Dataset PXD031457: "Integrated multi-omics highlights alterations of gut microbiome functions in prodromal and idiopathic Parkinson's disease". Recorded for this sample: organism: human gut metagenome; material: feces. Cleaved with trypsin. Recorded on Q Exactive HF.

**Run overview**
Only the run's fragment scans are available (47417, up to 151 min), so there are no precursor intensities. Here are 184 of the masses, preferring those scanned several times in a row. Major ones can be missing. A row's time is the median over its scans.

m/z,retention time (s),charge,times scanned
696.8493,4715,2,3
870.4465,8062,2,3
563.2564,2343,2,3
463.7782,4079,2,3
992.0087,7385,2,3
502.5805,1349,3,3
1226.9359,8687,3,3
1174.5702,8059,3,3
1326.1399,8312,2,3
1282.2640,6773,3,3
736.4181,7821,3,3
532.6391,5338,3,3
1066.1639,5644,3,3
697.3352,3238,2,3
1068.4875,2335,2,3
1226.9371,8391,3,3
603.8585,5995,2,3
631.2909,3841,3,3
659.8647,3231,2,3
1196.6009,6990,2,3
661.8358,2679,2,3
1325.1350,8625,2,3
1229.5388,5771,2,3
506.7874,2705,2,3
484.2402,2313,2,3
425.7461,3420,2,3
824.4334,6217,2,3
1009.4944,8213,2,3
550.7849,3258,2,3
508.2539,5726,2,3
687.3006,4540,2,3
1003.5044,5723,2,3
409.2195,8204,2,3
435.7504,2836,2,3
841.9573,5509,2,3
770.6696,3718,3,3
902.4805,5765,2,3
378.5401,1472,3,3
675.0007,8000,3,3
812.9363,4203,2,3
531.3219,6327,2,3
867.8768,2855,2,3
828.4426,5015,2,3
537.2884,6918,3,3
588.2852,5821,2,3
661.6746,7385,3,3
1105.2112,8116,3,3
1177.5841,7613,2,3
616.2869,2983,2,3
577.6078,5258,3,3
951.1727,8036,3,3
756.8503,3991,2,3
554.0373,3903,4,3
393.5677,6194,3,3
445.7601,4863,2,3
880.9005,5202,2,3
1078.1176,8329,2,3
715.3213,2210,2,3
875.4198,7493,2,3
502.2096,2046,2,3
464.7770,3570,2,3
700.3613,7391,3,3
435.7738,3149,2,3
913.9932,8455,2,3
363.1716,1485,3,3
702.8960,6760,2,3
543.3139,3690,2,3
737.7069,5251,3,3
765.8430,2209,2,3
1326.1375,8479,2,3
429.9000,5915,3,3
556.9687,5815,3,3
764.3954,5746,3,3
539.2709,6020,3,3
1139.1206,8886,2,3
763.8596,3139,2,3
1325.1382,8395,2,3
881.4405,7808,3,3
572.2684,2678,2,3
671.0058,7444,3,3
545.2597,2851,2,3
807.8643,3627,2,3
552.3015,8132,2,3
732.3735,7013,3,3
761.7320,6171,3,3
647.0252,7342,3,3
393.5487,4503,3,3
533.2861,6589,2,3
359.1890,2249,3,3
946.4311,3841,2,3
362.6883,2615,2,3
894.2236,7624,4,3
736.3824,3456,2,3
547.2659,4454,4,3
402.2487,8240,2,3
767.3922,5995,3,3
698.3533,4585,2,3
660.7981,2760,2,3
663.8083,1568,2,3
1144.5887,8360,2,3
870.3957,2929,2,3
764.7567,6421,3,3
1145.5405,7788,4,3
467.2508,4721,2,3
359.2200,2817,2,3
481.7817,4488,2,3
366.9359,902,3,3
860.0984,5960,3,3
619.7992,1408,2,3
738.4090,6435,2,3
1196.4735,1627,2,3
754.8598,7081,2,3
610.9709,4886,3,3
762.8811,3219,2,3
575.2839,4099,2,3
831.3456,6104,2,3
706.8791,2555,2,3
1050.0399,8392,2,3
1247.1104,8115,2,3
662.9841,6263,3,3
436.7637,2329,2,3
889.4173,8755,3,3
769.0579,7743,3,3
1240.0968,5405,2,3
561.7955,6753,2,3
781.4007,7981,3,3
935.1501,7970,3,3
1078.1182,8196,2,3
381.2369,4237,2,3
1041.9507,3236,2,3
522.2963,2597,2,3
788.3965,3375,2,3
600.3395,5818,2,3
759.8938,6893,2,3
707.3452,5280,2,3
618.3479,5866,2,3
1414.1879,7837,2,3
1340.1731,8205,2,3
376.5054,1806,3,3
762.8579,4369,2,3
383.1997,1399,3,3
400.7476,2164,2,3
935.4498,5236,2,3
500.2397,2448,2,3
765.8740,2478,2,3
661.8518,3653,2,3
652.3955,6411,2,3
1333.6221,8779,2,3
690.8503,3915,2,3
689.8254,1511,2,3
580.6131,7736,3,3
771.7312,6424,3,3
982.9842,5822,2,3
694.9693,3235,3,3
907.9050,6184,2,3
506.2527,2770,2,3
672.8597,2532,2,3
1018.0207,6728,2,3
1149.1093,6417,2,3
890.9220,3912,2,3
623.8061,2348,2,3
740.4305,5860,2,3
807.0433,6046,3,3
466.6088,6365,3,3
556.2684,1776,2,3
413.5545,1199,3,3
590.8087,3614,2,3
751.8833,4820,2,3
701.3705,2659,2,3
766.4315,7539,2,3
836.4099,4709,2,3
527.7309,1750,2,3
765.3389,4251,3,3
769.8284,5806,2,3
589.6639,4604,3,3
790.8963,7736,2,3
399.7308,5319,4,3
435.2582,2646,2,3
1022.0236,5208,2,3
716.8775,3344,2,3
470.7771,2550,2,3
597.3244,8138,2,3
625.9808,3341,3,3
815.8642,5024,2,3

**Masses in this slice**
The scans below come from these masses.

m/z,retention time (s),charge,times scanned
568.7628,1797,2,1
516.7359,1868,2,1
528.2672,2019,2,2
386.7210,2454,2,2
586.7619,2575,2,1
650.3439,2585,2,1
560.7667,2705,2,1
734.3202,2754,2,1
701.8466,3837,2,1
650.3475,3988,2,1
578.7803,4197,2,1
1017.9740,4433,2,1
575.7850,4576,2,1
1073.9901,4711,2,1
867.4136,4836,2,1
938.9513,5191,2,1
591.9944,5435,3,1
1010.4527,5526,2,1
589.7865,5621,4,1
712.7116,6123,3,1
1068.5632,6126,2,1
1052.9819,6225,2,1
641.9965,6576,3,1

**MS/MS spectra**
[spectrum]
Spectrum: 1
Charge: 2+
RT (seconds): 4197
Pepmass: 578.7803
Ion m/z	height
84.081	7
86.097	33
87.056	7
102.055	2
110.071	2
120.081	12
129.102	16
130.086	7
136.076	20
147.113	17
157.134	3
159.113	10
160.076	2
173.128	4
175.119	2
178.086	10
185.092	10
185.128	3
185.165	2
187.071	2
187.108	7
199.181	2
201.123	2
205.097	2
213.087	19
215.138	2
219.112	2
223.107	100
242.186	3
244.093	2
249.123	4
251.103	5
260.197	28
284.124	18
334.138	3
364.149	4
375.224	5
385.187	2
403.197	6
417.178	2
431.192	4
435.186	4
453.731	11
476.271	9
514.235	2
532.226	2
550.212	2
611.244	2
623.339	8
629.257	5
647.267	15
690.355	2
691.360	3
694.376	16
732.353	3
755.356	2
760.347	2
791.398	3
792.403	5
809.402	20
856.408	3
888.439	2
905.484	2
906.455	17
ID: SYPDAFTDLK
Probability: 99%
Other contenders: none close
Explained peaks: imm(K-NH3) at 84.081, imm(L/I) at 86.097, imm(F) at 120.081, y1-H2O+ at 129.102, y1-NH3+ at 130.086, imm(Y) at 136.076, y1+ at 147.113, internal-PD-CO at 185.092, internal-DA at 187.071, internal-PD at 213.087, internal-AF at 219.112, a2+ at 223.107, y2-H2O+ at 242.186, internal-FT at 249.123, b2+ at 251.103, y2+ at 260.197, internal-PDA at 284.124, internal-DAF at 334.138, internal-FTD at 364.149, y3+ at 375.224, internal-PDAF at 431.192, internal-DAFT at 435.186, y8++ at 453.731, y4+ at 476.271, y5+ at 623.339, internal-PDAFTD at 647.267, y6+ at 694.376, y7-H2O+ at 791.398, y7+ at 809.402, y8-H2O+ at 888.439, y8+ at 906.455

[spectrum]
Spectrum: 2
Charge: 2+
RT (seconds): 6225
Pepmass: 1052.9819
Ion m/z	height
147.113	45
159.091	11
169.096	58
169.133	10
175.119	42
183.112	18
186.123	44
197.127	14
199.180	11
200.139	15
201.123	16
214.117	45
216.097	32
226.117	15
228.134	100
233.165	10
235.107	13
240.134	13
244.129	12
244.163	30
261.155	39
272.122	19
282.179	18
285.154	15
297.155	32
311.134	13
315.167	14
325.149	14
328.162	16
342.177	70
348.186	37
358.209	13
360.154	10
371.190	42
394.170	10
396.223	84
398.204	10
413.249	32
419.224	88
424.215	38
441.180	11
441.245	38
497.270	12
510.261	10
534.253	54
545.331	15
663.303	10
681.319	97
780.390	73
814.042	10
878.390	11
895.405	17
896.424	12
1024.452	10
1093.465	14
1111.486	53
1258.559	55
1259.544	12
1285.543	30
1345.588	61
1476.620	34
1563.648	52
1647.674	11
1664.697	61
ID: GGLNVTSMSFSEDVFDASNK
Probability: 99%
Other contenders: none close
Explained peaks: y1+ at 147.113, internal-VT-H2O at 183.112, internal-NV-CO at 186.123, a3+ at 200.139, internal-VT at 201.123, internal-NV at 214.117, b3+ at 228.134, internal-SF at 235.107, y2-NH3+ at 244.129, y2+ at 261.155, internal-GLN at 285.154, internal-NVT-H2O at 297.155, internal-NVT at 315.167, b4-NH3+ at 325.149, b4+ at 342.177, y3+ at 348.186, a5+ at 413.249, y4+ at 419.224, b5-NH3+ at 424.215, b5+ at 441.245, y5+ at 534.253, y6-H2O+ at 663.303, y6+ at 681.319, y7+ at 780.390, y8-NH3+ at 878.390, y8+ at 895.405, y9+ at 1024.452, y10-H2O+ at 1093.465, y10+ at 1111.486, y11+ at 1258.559, y12+ at 1345.588, y13+ at 1476.620, y14+ at 1563.648, y15-NH3+ at 1647.674, y15+ at 1664.697

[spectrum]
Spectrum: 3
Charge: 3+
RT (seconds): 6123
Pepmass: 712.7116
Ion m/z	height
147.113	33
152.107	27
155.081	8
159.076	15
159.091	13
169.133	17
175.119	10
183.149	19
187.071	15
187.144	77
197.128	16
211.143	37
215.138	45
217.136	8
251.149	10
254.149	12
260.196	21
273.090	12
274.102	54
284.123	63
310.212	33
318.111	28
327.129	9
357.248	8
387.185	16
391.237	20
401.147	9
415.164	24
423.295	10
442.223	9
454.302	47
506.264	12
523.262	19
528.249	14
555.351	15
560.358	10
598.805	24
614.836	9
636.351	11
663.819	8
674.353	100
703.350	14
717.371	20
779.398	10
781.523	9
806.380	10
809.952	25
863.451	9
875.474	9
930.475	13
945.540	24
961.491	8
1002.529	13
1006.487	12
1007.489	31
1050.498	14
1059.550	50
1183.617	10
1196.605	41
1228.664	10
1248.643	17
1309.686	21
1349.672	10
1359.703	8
ID: LTGDMPLVLHGGTGIPADMIK
Probability: 99%
Other contenders: none close
Explained peaks: y1+ at 147.113, internal-TG at 159.076, internal-PL-CO at 183.149, internal-AD at 187.071, a2+ at 187.144, b2-H2O+ at 197.128, internal-PL at 211.143, b2+ at 215.138, internal-LH at 251.149, b3-H2O+ at 254.149, y2+ at 260.196, internal-TGD at 274.102, internal-PAD at 284.123, internal-PLV at 310.212, internal-ADM at 318.111, b4+ at 387.185, y3+ at 391.237, internal-GDMP at 401.147, internal-PADM at 415.164, internal-PLVL at 423.295, y4+ at 506.264, internal-PADMI at 528.249, internal-PLVLH at 560.358, y12++ at 598.805, y6+ at 674.353, y16++ at 809.952, y17++ at 875.474, y19++ at 961.491, y10+ at 1002.529, y11+ at 1059.550, y12+ at 1196.605, y13+ at 1309.686, b14+ at 1349.672

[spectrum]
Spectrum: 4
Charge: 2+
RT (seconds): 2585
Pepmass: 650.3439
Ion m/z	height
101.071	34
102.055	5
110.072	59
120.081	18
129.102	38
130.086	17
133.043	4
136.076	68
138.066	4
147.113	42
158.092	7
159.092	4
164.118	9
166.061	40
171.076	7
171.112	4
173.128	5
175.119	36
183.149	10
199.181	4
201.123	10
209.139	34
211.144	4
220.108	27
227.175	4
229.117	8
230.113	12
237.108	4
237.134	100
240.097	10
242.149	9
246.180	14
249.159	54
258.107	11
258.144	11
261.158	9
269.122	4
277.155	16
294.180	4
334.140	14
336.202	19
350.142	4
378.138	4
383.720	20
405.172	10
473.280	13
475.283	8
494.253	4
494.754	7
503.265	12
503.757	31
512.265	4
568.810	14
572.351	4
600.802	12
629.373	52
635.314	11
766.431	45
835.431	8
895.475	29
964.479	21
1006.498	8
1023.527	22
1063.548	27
ID: YLQEHGVNALR
Probability: 99%
Other contenders: none close
Explained peaks: imm(Q) at 101.071, imm(E) at 102.055, imm(H) at 110.072, imm(Y) at 136.076, y1-NH3+ at 158.092, y1+ at 175.119, internal-QE-CO at 230.113, internal-QE-H2O at 240.097, internal-LQ at 242.149, a2+ at 249.159, internal-QE at 258.107, b2+ at 277.155, y7++ at 383.720, y4+ at 473.280, y9-H2O++ at 503.265, y9-NH3++ at 503.757, y9++ at 512.265, y10++ at 568.810, y5+ at 572.351, y6+ at 629.373, y7+ at 766.431, y8+ at 895.475, y9-NH3+ at 1006.498, y9+ at 1023.527

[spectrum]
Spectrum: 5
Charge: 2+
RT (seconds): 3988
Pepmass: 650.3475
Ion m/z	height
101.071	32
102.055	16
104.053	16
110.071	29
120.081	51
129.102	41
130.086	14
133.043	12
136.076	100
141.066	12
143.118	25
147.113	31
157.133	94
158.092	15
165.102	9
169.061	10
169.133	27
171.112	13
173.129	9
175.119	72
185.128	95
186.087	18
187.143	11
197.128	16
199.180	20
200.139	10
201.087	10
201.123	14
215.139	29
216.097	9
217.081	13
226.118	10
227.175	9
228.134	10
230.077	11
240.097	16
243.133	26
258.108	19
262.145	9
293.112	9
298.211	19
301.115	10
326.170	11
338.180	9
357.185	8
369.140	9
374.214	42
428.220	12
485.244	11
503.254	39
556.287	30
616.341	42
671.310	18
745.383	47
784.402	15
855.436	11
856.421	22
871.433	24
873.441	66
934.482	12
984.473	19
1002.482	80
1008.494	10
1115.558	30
ID: ALIEQELEAQR
Probability: 99%
Other contenders: none close
Explained peaks: imm(Q) at 101.071, imm(E) at 102.055, a2+ at 157.133, y1-NH3+ at 158.092, y1+ at 175.119, b2+ at 185.128, internal-LI-CO at 199.180, internal-EA at 201.087, internal-IE-CO at 215.139, internal-LI at 227.175, internal-EQ-H2O at 240.097, internal-IE at 243.133, internal-EQ at 258.108, b3+ at 298.211, y3-NH3+ at 357.185, y3+ at 374.214, y7-H2O++ at 428.220, y4-H2O+ at 485.244, y4+ at 503.254, y5+ at 616.341, y6+ at 745.383, y7-H2O+ at 855.436, y7-NH3+ at 856.421, y7+ at 873.441, y8-H2O+ at 984.473, y8+ at 1002.482, y9+ at 1115.558

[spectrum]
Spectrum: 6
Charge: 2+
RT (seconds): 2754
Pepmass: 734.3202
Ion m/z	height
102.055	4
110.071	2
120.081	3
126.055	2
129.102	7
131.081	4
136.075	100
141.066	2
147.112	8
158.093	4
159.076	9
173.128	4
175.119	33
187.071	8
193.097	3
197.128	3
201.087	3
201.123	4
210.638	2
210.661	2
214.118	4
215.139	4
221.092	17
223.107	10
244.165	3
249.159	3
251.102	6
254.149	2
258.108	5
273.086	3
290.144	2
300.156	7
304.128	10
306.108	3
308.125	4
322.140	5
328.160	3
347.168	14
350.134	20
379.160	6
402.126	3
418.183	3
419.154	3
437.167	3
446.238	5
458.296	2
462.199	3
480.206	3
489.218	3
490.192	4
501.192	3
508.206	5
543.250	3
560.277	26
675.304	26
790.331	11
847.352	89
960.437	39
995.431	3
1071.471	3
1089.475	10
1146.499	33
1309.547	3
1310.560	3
ID: ASYGEIGDDNVGDR
Probability: 99%
Other contenders: none close
Explained peaks: imm(E) at 102.055, a2+ at 131.081, imm(Y) at 136.075, b2-H2O+ at 141.066, y1-NH3+ at 158.093, b2+ at 159.076, y1+ at 175.119, internal-GE at 187.071, internal-YG-CO at 193.097, internal-NV at 214.118, internal-YG at 221.092, internal-SY-CO at 223.107, internal-SY at 251.102, y2+ at 290.144, internal-GEI at 300.156, b3-H2O+ at 304.128, internal-SYG at 308.125, b3+ at 322.140, y3+ at 347.168, internal-YGE at 350.134, b4+ at 379.160, internal-GDDN at 402.126, internal-SYGE at 437.167, y4+ at 446.238, a5+ at 480.206, b5-H2O+ at 490.192, b5+ at 508.206, y5-NH3+ at 543.250, y5+ at 560.277, y6+ at 675.304, y7+ at 790.331, y8+ at 847.352, y9+ at 960.437, y10-H2O+ at 1071.471, y10+ at 1089.475, y11+ at 1146.499

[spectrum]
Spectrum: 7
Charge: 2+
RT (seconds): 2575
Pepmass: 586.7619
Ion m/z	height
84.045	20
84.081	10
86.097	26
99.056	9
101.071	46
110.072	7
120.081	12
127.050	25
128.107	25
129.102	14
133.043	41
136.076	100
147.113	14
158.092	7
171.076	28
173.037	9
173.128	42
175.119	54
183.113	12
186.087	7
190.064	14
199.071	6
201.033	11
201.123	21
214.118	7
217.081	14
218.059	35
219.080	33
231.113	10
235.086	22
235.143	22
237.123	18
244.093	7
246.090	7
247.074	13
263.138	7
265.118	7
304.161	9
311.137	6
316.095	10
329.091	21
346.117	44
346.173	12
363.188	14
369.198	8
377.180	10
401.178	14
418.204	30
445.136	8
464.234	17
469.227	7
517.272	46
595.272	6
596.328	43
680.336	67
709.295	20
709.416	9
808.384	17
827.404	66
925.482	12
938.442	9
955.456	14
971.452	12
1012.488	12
ID: C[+57.0215]GQFYVNER
Probability: 99%
Other contenders: none close
Explained peaks: imm(E-H2O) at 84.045, imm(Q) at 101.071, imm(F) at 120.081, a1+ at 133.043, imm(Y) at 136.076, y1-NH3+ at 158.092, y1+ at 175.119, internal-GQ at 186.087, a2+ at 190.064, internal-VN at 214.118, b2+ at 218.059, internal-YV-CO at 235.143, internal-NE at 244.093, internal-YV at 263.138, y2+ at 304.161, internal-FY at 311.137, b3-NH3+ at 329.091, b3+ at 346.117, internal-YVN at 377.180, y3-NH3+ at 401.178, y3+ at 418.204, y7-H2O++ at 469.227, y4+ at 517.272, y5+ at 680.336, y6+ at 827.404, y7-NH3+ at 938.442, y7+ at 955.456, y8+ at 1012.488

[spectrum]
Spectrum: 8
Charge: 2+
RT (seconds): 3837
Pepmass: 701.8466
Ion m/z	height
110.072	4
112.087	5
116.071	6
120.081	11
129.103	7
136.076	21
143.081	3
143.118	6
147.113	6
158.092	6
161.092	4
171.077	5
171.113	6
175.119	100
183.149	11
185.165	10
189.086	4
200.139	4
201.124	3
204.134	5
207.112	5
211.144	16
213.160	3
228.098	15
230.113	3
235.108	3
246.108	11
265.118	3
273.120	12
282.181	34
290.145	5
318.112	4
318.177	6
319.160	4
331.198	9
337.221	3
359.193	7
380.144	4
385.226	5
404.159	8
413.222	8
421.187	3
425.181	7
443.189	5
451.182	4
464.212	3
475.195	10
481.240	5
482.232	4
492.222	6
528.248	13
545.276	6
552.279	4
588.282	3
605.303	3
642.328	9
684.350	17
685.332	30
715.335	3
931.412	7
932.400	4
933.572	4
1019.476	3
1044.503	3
ID: STGLISEYAYNGK
Probability: 99%
Other contenders: none close
Explained peaks: y1-H2O+ at 129.103, imm(Y) at 136.076, y1+ at 147.113, a2+ at 161.092, b2-H2O+ at 171.077, b2+ at 189.086, y2+ at 204.134, b3-H2O+ at 228.098, b3+ at 246.108, y3+ at 318.177, a4+ at 331.198, b4+ at 359.193, y4-NH3+ at 464.212, y4+ at 481.240, y5+ at 552.279, y6+ at 715.335, y8+ at 931.412, y9+ at 1044.503

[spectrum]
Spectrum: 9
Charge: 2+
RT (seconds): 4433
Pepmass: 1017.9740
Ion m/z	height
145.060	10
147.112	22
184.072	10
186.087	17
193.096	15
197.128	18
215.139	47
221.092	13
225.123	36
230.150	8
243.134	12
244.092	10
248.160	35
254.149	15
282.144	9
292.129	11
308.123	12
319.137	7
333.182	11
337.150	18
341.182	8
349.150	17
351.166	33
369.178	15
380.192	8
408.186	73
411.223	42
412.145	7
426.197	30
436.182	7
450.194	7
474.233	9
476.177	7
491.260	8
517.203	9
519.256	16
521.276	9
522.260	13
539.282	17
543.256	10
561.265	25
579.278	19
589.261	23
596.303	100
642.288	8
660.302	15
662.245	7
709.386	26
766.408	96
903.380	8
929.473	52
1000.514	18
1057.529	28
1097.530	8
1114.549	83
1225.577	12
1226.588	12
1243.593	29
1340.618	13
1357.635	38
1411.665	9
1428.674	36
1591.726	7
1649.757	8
ID: ELGSGYANEGGAYGLGQYTK
Probability: 99%
Other contenders: none close
Explained peaks: internal-GS at 145.060, y1+ at 147.112, internal-AN at 186.087, internal-GY-CO at 193.096, a2+ at 215.139, internal-GY at 221.092, b2-H2O+ at 225.123, y2-H2O+ at 230.150, b2+ at 243.134, internal-NE at 244.092, y2+ at 248.160, b3-H2O+ at 282.144, internal-QY at 292.129, internal-SGY at 308.123, internal-YAN at 349.150, b4-H2O+ at 369.178, y3+ at 411.223, b5-H2O+ at 426.197, y4-H2O+ at 521.276, y4-NH3+ at 522.260, y4+ at 539.282, y5-NH3+ at 579.278, b6-H2O+ at 589.261, y5+ at 596.303, b7-H2O+ at 660.302, y6+ at 709.386, y7+ at 766.408, b9-H2O+ at 903.380, y8+ at 929.473, y9+ at 1000.514, y10+ at 1057.529, y11-NH3+ at 1097.530, y11+ at 1114.549, y12-H2O+ at 1225.577, y12-H2O+ isotope at 1226.588, y12+ at 1243.593, y13-NH3+ at 1340.618, y13+ at 1357.635, y14+ at 1428.674, y15+ at 1591.726

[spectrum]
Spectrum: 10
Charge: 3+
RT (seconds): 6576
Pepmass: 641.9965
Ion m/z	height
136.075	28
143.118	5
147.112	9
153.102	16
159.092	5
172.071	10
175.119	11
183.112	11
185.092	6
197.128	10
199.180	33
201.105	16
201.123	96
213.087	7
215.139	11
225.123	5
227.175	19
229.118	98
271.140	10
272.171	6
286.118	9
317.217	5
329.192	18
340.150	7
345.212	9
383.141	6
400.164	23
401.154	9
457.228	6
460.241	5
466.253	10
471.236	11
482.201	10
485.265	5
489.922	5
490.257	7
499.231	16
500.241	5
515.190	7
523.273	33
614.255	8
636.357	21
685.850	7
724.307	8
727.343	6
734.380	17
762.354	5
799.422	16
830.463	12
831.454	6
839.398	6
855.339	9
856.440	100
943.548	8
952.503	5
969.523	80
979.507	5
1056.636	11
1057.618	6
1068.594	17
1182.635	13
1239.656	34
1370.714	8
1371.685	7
ID: VEIDPMGNVLGYIGHGPR
Probability: 99%
Other contenders: none close
Explained peaks: imm(Y) at 136.075, internal-GN at 172.071, y1+ at 175.119, internal-DP-CO at 185.092, a2+ at 201.123, internal-DP at 213.087, b2+ at 229.118, internal-GNV at 271.140, y2+ at 272.171, y3+ at 329.192, internal-PMGN at 400.164, b4+ at 457.228, y4+ at 466.253, internal-YIGH at 471.236, y9++ at 485.265, internal-PMGNV at 499.231, y5+ at 523.273, y6+ at 636.357, y13++ at 685.850, y14++ at 734.380, y7+ at 799.422, y8+ at 856.440, y9-NH3+ at 952.503, y9+ at 969.523, y10+ at 1068.594, y11+ at 1182.635, y12+ at 1239.656, y13+ at 1370.714

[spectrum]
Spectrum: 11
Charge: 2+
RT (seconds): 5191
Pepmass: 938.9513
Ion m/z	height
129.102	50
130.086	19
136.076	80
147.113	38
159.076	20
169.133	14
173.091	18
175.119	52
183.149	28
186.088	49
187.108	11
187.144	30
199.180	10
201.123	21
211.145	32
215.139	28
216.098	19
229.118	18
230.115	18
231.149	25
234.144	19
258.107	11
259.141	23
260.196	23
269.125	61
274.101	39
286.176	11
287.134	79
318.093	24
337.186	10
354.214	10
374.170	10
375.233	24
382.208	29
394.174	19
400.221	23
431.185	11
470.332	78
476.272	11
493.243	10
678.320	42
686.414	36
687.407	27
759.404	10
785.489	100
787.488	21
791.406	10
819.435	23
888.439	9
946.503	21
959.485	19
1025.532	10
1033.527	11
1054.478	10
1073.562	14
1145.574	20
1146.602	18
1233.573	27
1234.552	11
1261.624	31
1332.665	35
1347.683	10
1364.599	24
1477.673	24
ID: ANTILMNC[+57.0215]AEC[+57.0215]EPLLK
Probability: 99%
Other contenders: none close
Explained peaks: y1-H2O+ at 129.102, y1-NH3+ at 130.086, y1+ at 147.113, b2+ at 186.088, a3+ at 259.141, y2+ at 260.196, b3-H2O+ at 269.125, b3+ at 287.134, b4-H2O+ at 382.208, b4+ at 400.221, y4+ at 470.332, y6+ at 759.404, y7+ at 888.439, y8+ at 959.485, y10+ at 1233.573, y11+ at 1364.599, y12+ at 1477.673

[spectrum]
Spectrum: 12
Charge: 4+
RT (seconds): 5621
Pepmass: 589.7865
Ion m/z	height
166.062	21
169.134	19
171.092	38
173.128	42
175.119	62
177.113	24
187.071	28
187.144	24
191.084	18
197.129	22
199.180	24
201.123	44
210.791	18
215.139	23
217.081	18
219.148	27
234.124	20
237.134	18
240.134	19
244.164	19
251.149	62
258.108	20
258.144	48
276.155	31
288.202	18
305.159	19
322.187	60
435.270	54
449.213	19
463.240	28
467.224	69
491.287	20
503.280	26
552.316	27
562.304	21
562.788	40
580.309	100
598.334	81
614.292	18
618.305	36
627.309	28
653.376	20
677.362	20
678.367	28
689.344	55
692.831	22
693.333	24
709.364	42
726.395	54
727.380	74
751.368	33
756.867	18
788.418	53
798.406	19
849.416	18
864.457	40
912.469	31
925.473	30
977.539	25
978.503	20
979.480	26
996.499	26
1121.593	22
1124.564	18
ID: IHTDIFASSMEGAAHVADQVEK
Probability: 99%
Other contenders: none close
Explained peaks: internal-EG at 187.071, internal-TD at 217.081, internal-HV at 237.134, b2+ at 251.149, internal-EGA at 258.108, y2-H2O+ at 258.144, y2+ at 276.155, b4-H2O+ at 449.213, y8++ at 463.240, b4+ at 467.224, y4+ at 503.280, a5+ at 552.316, b5-H2O+ at 562.304, y11++ at 562.788, b5+ at 580.309, y5+ at 618.305, y12++ at 627.309, y6+ at 689.344, y13++ at 692.831, y13++ isotope at 693.333, b6-H2O+ at 709.364, b6+ at 727.380, y7+ at 788.418, b7+ at 798.406, y8+ at 925.473, y9-H2O+ at 978.503, y9-NH3+ at 979.480, y9+ at 996.499, y11+ at 1124.564

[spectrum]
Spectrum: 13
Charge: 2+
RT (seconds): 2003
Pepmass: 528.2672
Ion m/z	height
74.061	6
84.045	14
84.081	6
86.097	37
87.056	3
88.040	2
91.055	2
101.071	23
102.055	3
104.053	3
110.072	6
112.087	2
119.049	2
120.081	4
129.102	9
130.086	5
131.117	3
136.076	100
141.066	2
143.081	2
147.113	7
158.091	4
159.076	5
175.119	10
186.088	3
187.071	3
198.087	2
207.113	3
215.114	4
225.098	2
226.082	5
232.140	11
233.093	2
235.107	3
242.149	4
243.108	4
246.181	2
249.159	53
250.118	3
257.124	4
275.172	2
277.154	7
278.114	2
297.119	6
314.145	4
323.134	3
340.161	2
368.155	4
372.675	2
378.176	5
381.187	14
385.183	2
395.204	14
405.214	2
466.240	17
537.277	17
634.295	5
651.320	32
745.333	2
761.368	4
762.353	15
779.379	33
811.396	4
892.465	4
ID: YLQNAAYGR
Probability: 99%
Other contenders: none close
Explained peaks: imm(Q-NH3) at 84.045, imm(L/I) at 86.097, imm(N) at 87.056, imm(Q) at 101.071, imm(R-NH3) at 112.087, imm(Y) at 136.076, internal-AA at 143.081, y1-NH3+ at 158.091, y1+ at 175.119, internal-NA at 186.088, internal-AY-CO at 207.113, y2-NH3+ at 215.114, y2+ at 232.140, internal-AY at 235.107, internal-LQ at 242.149, internal-QN at 243.108, a2+ at 249.159, internal-NAA at 257.124, b2+ at 277.154, internal-QNA at 314.145, y3-NH3+ at 378.176, internal-QNAA at 385.183, y3+ at 395.204, b3+ at 405.214, y4+ at 466.240, y5+ at 537.277, y6-NH3+ at 634.295, y6+ at 651.320, y7-NH3+ at 762.353, y7+ at 779.379, y8+ at 892.465

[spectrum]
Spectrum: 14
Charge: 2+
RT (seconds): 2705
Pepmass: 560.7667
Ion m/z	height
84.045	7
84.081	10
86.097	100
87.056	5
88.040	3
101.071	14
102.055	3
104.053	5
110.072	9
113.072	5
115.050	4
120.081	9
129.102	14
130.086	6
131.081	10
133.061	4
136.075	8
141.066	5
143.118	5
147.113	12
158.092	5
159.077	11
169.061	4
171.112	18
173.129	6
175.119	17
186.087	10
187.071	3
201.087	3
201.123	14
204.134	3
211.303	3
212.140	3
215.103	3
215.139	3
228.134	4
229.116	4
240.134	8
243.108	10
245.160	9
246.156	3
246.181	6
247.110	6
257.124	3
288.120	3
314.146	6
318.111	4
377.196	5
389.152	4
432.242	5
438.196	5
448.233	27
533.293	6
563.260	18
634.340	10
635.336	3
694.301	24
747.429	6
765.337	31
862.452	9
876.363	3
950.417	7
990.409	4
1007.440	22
ID: IGGQAMDAMAR
Probability: 99%
Other contenders: none close
Explained peaks: imm(Q-NH3) at 84.045, imm(L/I) at 86.097, internal-GG-CO at 87.056, imm(D) at 88.040, imm(Q) at 101.071, imm(M) at 104.053, internal-GG at 115.050, a2+ at 143.118, y1-NH3+ at 158.092, internal-DA-CO at 159.077, b2+ at 171.112, y1+ at 175.119, internal-GQ at 186.087, internal-DA at 187.071, b3+ at 228.134, internal-GGQ at 243.108, y2+ at 246.156, internal-GQA at 257.124, internal-GGQA at 314.146, internal-AMD at 318.111, y3+ at 377.196, internal-AMDA at 389.152, y8-H2O++ at 438.196, y4+ at 448.233, y5+ at 563.260, y6+ at 694.301, y7+ at 765.337, y8-NH3+ at 876.363, y9+ at 950.417, y10-NH3+ at 990.409, y10+ at 1007.440

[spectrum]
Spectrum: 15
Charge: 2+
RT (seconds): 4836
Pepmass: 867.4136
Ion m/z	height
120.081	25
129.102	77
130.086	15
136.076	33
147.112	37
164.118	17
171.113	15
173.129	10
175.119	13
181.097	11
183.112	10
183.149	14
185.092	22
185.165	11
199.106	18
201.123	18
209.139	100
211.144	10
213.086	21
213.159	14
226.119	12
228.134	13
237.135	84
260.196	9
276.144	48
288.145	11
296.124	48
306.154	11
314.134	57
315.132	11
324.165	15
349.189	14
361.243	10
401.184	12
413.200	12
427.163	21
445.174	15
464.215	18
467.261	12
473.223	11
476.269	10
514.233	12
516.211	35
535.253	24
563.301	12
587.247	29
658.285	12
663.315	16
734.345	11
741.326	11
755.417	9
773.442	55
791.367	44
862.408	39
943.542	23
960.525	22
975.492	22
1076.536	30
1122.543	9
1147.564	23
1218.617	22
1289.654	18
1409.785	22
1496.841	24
ID: DPTMAAATLAGAQADAMK
Probability: 99%
Other contenders: none close
Explained peaks: y1-H2O+ at 129.102, y1-NH3+ at 130.086, y1+ at 147.112, internal-PT-CO at 171.113, internal-PT-H2O at 181.097, a2+ at 185.092, internal-PT at 199.106, b2+ at 213.086, b3-H2O+ at 296.124, b3+ at 314.134, y3+ at 349.189, internal-PTMA at 401.184, b4-H2O+ at 427.163, b4+ at 445.174, y4+ at 464.215, b5+ at 516.211, y5+ at 535.253, b6+ at 587.247, b7+ at 658.285, y6+ at 663.315, y7+ at 734.345, b8-H2O+ at 741.326, y8+ at 791.367, y9+ at 862.408, y10+ at 975.492, y11+ at 1076.536, y12+ at 1147.564, y13+ at 1218.617, y14+ at 1289.654

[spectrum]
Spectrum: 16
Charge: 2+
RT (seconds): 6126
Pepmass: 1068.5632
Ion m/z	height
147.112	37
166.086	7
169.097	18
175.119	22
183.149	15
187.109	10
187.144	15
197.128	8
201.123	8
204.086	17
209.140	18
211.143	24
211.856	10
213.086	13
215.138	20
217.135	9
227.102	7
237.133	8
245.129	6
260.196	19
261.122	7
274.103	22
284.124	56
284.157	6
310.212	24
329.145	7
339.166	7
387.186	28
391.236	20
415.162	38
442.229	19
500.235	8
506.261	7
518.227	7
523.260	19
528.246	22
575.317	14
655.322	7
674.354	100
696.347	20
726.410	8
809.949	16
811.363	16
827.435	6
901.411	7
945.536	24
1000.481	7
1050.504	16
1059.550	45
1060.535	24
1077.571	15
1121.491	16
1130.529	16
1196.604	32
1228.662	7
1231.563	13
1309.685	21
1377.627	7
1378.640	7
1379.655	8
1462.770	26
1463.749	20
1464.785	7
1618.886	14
Same neutral mass as scan 3, in a different charge state and at about the same time. The peaks in common include scan 3's y2+, y3+, y4+, y6+, y11+, y12+, y13+ and y16++.
ID: LTGDMPLVLHGGTGIPADMIK
Probability: 99%
Other contenders: none close
Explained peaks: y1+ at 147.112, a2+ at 187.144, b2-H2O+ at 197.128, b2+ at 215.138, y2+ at 260.196, internal-TGD at 274.103, internal-PAD at 284.124, internal-PLV at 310.212, b4+ at 387.186, y3+ at 391.236, internal-PADM at 415.162, y4+ at 506.261, b5+ at 518.227, internal-PADMI at 528.246, y6+ at 674.354, y16++ at 809.949, b8+ at 827.435, y11+ at 1059.550, b10+ at 1077.571, y12+ at 1196.604, y13+ at 1309.685, b15+ at 1462.770, y16+ at 1618.886

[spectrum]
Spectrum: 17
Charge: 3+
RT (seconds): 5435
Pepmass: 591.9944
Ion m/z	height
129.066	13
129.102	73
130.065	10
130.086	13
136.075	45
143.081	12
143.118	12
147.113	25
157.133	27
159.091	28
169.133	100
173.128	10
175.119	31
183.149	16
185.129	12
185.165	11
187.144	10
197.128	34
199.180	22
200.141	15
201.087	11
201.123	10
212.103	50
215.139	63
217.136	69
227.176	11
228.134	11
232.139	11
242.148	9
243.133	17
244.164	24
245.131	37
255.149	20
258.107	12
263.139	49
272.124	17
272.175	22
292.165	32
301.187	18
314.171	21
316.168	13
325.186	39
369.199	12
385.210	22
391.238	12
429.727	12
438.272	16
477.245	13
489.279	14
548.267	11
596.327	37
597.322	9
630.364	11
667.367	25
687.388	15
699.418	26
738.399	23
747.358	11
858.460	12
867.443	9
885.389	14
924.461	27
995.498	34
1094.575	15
ID: EIPNLLVAGEAAGGIHGR
Probability: 50%
Other contenders: ELPNLLVAGEAAGGIHGR 50%
I/L variants: identical fragment masses.
Explained peaks (top candidate): y1+ at 175.119, a2+ at 215.139, internal-VAG at 228.134, y2+ at 232.139, b2+ at 243.133, internal-AGE at 258.107, internal-EAA at 272.124, internal-IPN at 325.186, y3+ at 369.199, internal-IPNL at 438.272, y6+ at 596.327, y7+ at 667.367, y8+ at 738.399, y9+ at 867.443, y10+ at 924.461, y11+ at 995.498, y12+ at 1094.575

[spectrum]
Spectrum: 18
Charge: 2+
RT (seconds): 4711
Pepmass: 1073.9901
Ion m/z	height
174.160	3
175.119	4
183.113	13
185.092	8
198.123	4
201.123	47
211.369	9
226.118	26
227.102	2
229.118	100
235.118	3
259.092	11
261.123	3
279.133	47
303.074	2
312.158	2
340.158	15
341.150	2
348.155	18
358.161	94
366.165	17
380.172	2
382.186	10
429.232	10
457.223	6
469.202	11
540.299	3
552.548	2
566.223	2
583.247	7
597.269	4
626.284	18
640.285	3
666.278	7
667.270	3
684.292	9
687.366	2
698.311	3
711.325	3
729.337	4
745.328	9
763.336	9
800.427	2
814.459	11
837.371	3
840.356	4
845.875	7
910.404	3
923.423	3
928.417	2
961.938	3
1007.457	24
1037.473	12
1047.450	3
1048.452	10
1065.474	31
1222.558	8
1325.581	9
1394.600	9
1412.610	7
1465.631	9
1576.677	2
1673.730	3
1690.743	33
ID: VEEVPQNENTPFHPYSPY
Probability: 99%
Other contenders: none close
Explained peaks: internal-SP at 185.092, internal-PQ-CO at 198.123, a2+ at 201.123, internal-PQ at 226.118, b2+ at 229.118, internal-HP at 235.118, internal-EE at 259.092, y2-H2O+ at 261.123, y2+ at 279.133, internal-PQN at 340.158, y3-H2O+ at 348.155, b3+ at 358.161, y3+ at 366.165, internal-PFH at 382.186, a4+ at 429.232, b4+ at 457.223, internal-PQNE at 469.202, internal-PQNEN at 583.247, y5+ at 626.284, internal-PQNENT at 684.292, internal-PFHPYS at 729.337, y6-H2O+ at 745.328, y6+ at 763.336, y14-NH3++ at 837.371, y14++ at 845.875, y7+ at 910.404, y8+ at 1007.457, prec-NH3++ at 1065.474, y10+ at 1222.558, y12+ at 1465.631, y13-NH3+ at 1576.677, y14-NH3+ at 1673.730, y14+ at 1690.743

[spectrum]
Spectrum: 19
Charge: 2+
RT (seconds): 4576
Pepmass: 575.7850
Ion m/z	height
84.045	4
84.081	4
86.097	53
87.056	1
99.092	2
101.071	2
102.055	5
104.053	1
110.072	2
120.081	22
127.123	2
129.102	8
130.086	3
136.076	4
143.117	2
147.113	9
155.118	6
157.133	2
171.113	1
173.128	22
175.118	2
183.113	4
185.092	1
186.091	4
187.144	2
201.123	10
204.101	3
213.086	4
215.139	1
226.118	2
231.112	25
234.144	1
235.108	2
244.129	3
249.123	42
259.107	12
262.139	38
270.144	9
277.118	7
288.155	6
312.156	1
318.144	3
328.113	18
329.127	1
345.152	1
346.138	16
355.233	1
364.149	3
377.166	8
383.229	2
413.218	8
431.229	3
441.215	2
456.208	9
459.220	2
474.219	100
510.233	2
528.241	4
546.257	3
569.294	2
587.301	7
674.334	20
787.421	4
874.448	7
ID: EFSISIPDDK
Probability: 99%
Other contenders: none close
Explained peaks: imm(E-H2O) at 84.045, imm(K-NH3) at 84.081, imm(L/I) at 86.097, a1+ at 102.055, imm(F) at 120.081, y1-H2O+ at 129.102, y1-NH3+ at 130.086, y1+ at 147.113, internal-SI-CO at 173.128, internal-SI-H2O at 183.113, internal-PD-CO at 185.092, internal-SI at 201.123, internal-PD at 213.086, internal-FS at 235.108, y2-H2O+ at 244.129, a2+ at 249.123, b2-H2O+ at 259.107, y2+ at 262.139, internal-SIS-H2O at 270.144, b2+ at 277.118, internal-SIS at 288.155, internal-PDD at 328.113, b3-H2O+ at 346.138, b3+ at 364.149, y3+ at 377.166, y4-H2O+ at 456.208, b4-H2O+ at 459.220, y4+ at 474.219, b5-H2O+ at 546.257, y5-H2O+ at 569.294, y5+ at 587.301, y6+ at 674.334, y7+ at 787.421, y8+ at 874.448

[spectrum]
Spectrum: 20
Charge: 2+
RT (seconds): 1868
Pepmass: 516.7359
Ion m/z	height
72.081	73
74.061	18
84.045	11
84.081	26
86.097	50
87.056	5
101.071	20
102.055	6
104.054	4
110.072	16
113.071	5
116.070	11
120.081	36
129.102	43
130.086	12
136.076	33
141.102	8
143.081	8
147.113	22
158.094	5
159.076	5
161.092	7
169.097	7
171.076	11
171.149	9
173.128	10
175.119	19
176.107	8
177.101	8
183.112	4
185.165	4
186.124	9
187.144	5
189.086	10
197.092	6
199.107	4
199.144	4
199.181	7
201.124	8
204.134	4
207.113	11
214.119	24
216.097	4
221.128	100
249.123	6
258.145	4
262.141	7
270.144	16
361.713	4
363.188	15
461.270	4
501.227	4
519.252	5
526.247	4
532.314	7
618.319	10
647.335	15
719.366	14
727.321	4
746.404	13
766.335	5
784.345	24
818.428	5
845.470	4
ID: TFGGGSYTDK
Probability: 95%
Other contenders: none close
Explained peaks: a1+ at 74.061, imm(K-NH3) at 84.081, imm(F) at 120.081, y1-H2O+ at 129.102, y1-NH3+ at 130.086, imm(Y) at 136.076, y1+ at 147.113, a2+ at 221.128, b2+ at 249.123, y2+ at 262.141, y3+ at 363.188, y4+ at 526.247, y7+ at 727.321, y8-H2O+ at 766.335, y8+ at 784.345

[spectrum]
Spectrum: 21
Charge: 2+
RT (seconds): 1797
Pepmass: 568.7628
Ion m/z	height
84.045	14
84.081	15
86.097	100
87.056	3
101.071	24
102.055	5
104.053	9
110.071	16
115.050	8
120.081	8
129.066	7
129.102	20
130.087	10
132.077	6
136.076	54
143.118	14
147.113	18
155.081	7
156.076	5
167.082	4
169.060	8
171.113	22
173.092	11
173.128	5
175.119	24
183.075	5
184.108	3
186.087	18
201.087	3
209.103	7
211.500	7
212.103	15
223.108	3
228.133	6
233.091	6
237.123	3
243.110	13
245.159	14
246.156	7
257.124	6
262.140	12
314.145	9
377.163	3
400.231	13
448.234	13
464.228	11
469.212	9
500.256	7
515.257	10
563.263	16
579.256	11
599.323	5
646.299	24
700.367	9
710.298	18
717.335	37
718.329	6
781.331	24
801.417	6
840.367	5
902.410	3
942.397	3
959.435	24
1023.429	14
Against scan 14, the neutral mass is about 15.99 Da heavier. The peaks in common include scan 14's b2+, b3+, y1+, y2+, y4+ and y5+. Moved by the same mass: that scan's y6+ to 710.298, y7+ to 781.331, y10+ to 1023.429.
ID: IGGQAM[+15.9949]DAMAR
Probability: 65%
Other contenders: IGGQAMDAM[+15.9949]AR 35%
The site of the modification is ambiguous.
Explained peaks (top candidate): imm(Q-NH3) at 84.045, imm(L/I) at 86.097, imm(Q) at 101.071, imm(M) at 104.053, a2+ at 143.118, b2+ at 171.113, y1+ at 175.119, b3+ at 228.133, internal-GGQ at 243.110, y2+ at 246.156, internal-GQA at 257.124, internal-GGQA at 314.145, y4+ at 448.234, y5+ at 563.263, y6-CH4SO+ at 646.299, y6+ at 710.298, y7-CH4SO+ at 717.335, y7+ at 781.331, y9-CH4SO+ at 902.410, y10-CH4SO+ at 959.435, y10+ at 1023.429

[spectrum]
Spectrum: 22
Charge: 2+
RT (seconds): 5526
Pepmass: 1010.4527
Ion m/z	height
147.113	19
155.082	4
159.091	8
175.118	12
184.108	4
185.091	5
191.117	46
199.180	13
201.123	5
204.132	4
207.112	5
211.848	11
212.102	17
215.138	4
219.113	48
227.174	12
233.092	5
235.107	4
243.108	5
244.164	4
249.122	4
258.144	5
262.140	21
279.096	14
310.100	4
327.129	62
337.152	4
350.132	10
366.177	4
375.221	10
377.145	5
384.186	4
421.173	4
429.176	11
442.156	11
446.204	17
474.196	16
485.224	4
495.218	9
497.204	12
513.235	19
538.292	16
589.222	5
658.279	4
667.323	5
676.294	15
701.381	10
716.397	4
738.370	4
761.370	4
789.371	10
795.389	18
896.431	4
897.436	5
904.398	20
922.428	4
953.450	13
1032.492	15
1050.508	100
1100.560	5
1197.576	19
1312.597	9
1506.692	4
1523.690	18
ID: FAYDPNDFPGTGAEYLDK
Probability: 99%
Other contenders: none close
Explained peaks: y1+ at 147.113, internal-PG at 155.082, internal-PN-CO at 184.108, a2+ at 191.117, internal-AY-CO at 207.112, internal-PN at 212.102, b2+ at 219.113, internal-AY at 235.107, y2+ at 262.140, internal-YD at 279.096, internal-DPN at 327.129, internal-AYD at 350.132, y3+ at 375.221, internal-NDF at 377.145, internal-PGTGA at 384.186, internal-GAEY at 421.173, internal-DPND at 442.156, internal-PNDF at 474.196, b4+ at 497.204, y4+ at 538.292, y5+ at 667.323, y6+ at 738.370, y7+ at 795.389, y8+ at 896.431, y9+ at 953.450, y10-H2O+ at 1032.492, y10+ at 1050.508, y11+ at 1197.576, y12+ at 1312.597, y14-NH3+ at 1506.692, y14+ at 1523.690

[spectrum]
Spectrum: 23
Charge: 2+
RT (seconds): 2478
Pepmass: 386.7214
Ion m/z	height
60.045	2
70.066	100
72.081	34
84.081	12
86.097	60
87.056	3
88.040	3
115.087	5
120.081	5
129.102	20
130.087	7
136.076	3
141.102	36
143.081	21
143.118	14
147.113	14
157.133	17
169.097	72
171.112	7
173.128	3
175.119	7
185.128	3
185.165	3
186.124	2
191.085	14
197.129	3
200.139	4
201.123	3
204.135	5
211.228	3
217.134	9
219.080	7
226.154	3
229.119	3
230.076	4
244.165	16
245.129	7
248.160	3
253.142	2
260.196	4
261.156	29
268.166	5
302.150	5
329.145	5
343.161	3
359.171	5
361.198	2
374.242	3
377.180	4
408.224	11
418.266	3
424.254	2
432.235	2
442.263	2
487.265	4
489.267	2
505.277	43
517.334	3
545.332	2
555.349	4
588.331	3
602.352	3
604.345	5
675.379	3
ID: PAVPFGGK
Probability: 99%
Other contenders: none close
Explained peaks: imm(P) at 70.066, imm(V) at 72.081, imm(K-NH3) at 84.081, imm(F) at 120.081, y1-H2O+ at 129.102, y1-NH3+ at 130.087, a2+ at 141.102, internal-AV-CO at 143.118, y1+ at 147.113, b2+ at 169.097, internal-AV at 171.112, y2-H2O+ at 186.124, internal-VP at 197.129, y2+ at 204.135, internal-PF-CO at 217.134, internal-PF at 245.129, y5++ at 253.142, y3+ at 261.156, b3+ at 268.166, internal-PFG at 302.150, internal-PFGG at 359.171, y4+ at 408.224, y5+ at 505.277, y6+ at 604.345, y7+ at 675.379

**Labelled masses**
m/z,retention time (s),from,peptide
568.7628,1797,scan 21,IGGQAM[+15.9949]DAMAR (site uncertain)
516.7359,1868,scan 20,TFGGGSYTDK
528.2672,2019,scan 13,YLQNAAYGR
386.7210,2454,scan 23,PAVPFGGK
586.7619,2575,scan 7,C[+57.0215]GQFYVNER
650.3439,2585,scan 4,YLQEHGVNALR
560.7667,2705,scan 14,IGGQAMDAMAR
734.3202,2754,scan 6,ASYGEIGDDNVGDR
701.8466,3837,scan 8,STGLISEYAYNGK
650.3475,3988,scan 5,ALIEQELEAQR
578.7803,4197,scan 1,SYPDAFTDLK
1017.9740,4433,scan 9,ELGSGYANEGGAYGLGQYTK
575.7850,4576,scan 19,EFSISIPDDK
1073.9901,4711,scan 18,VEEVPQNENTPFHPYSPY
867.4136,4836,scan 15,DPTMAAATLAGAQADAMK
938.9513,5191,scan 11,ANTILMNC[+57.0215]AEC[+57.0215]EPLLK
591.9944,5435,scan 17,EIPNLLVAGEAAGGIHGR (I or L uncertain)
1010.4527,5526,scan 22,FAYDPNDFPGTGAEYLDK
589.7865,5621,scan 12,IHTDIFASSMEGAAHVADQVEK
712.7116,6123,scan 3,LTGDMPLVLHGGTGIPADMIK
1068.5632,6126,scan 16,LTGDMPLVLHGGTGIPADMIK
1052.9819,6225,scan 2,GGLNVTSMSFSEDVFDASNK
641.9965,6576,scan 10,VEIDPMGNVLGYIGHGPR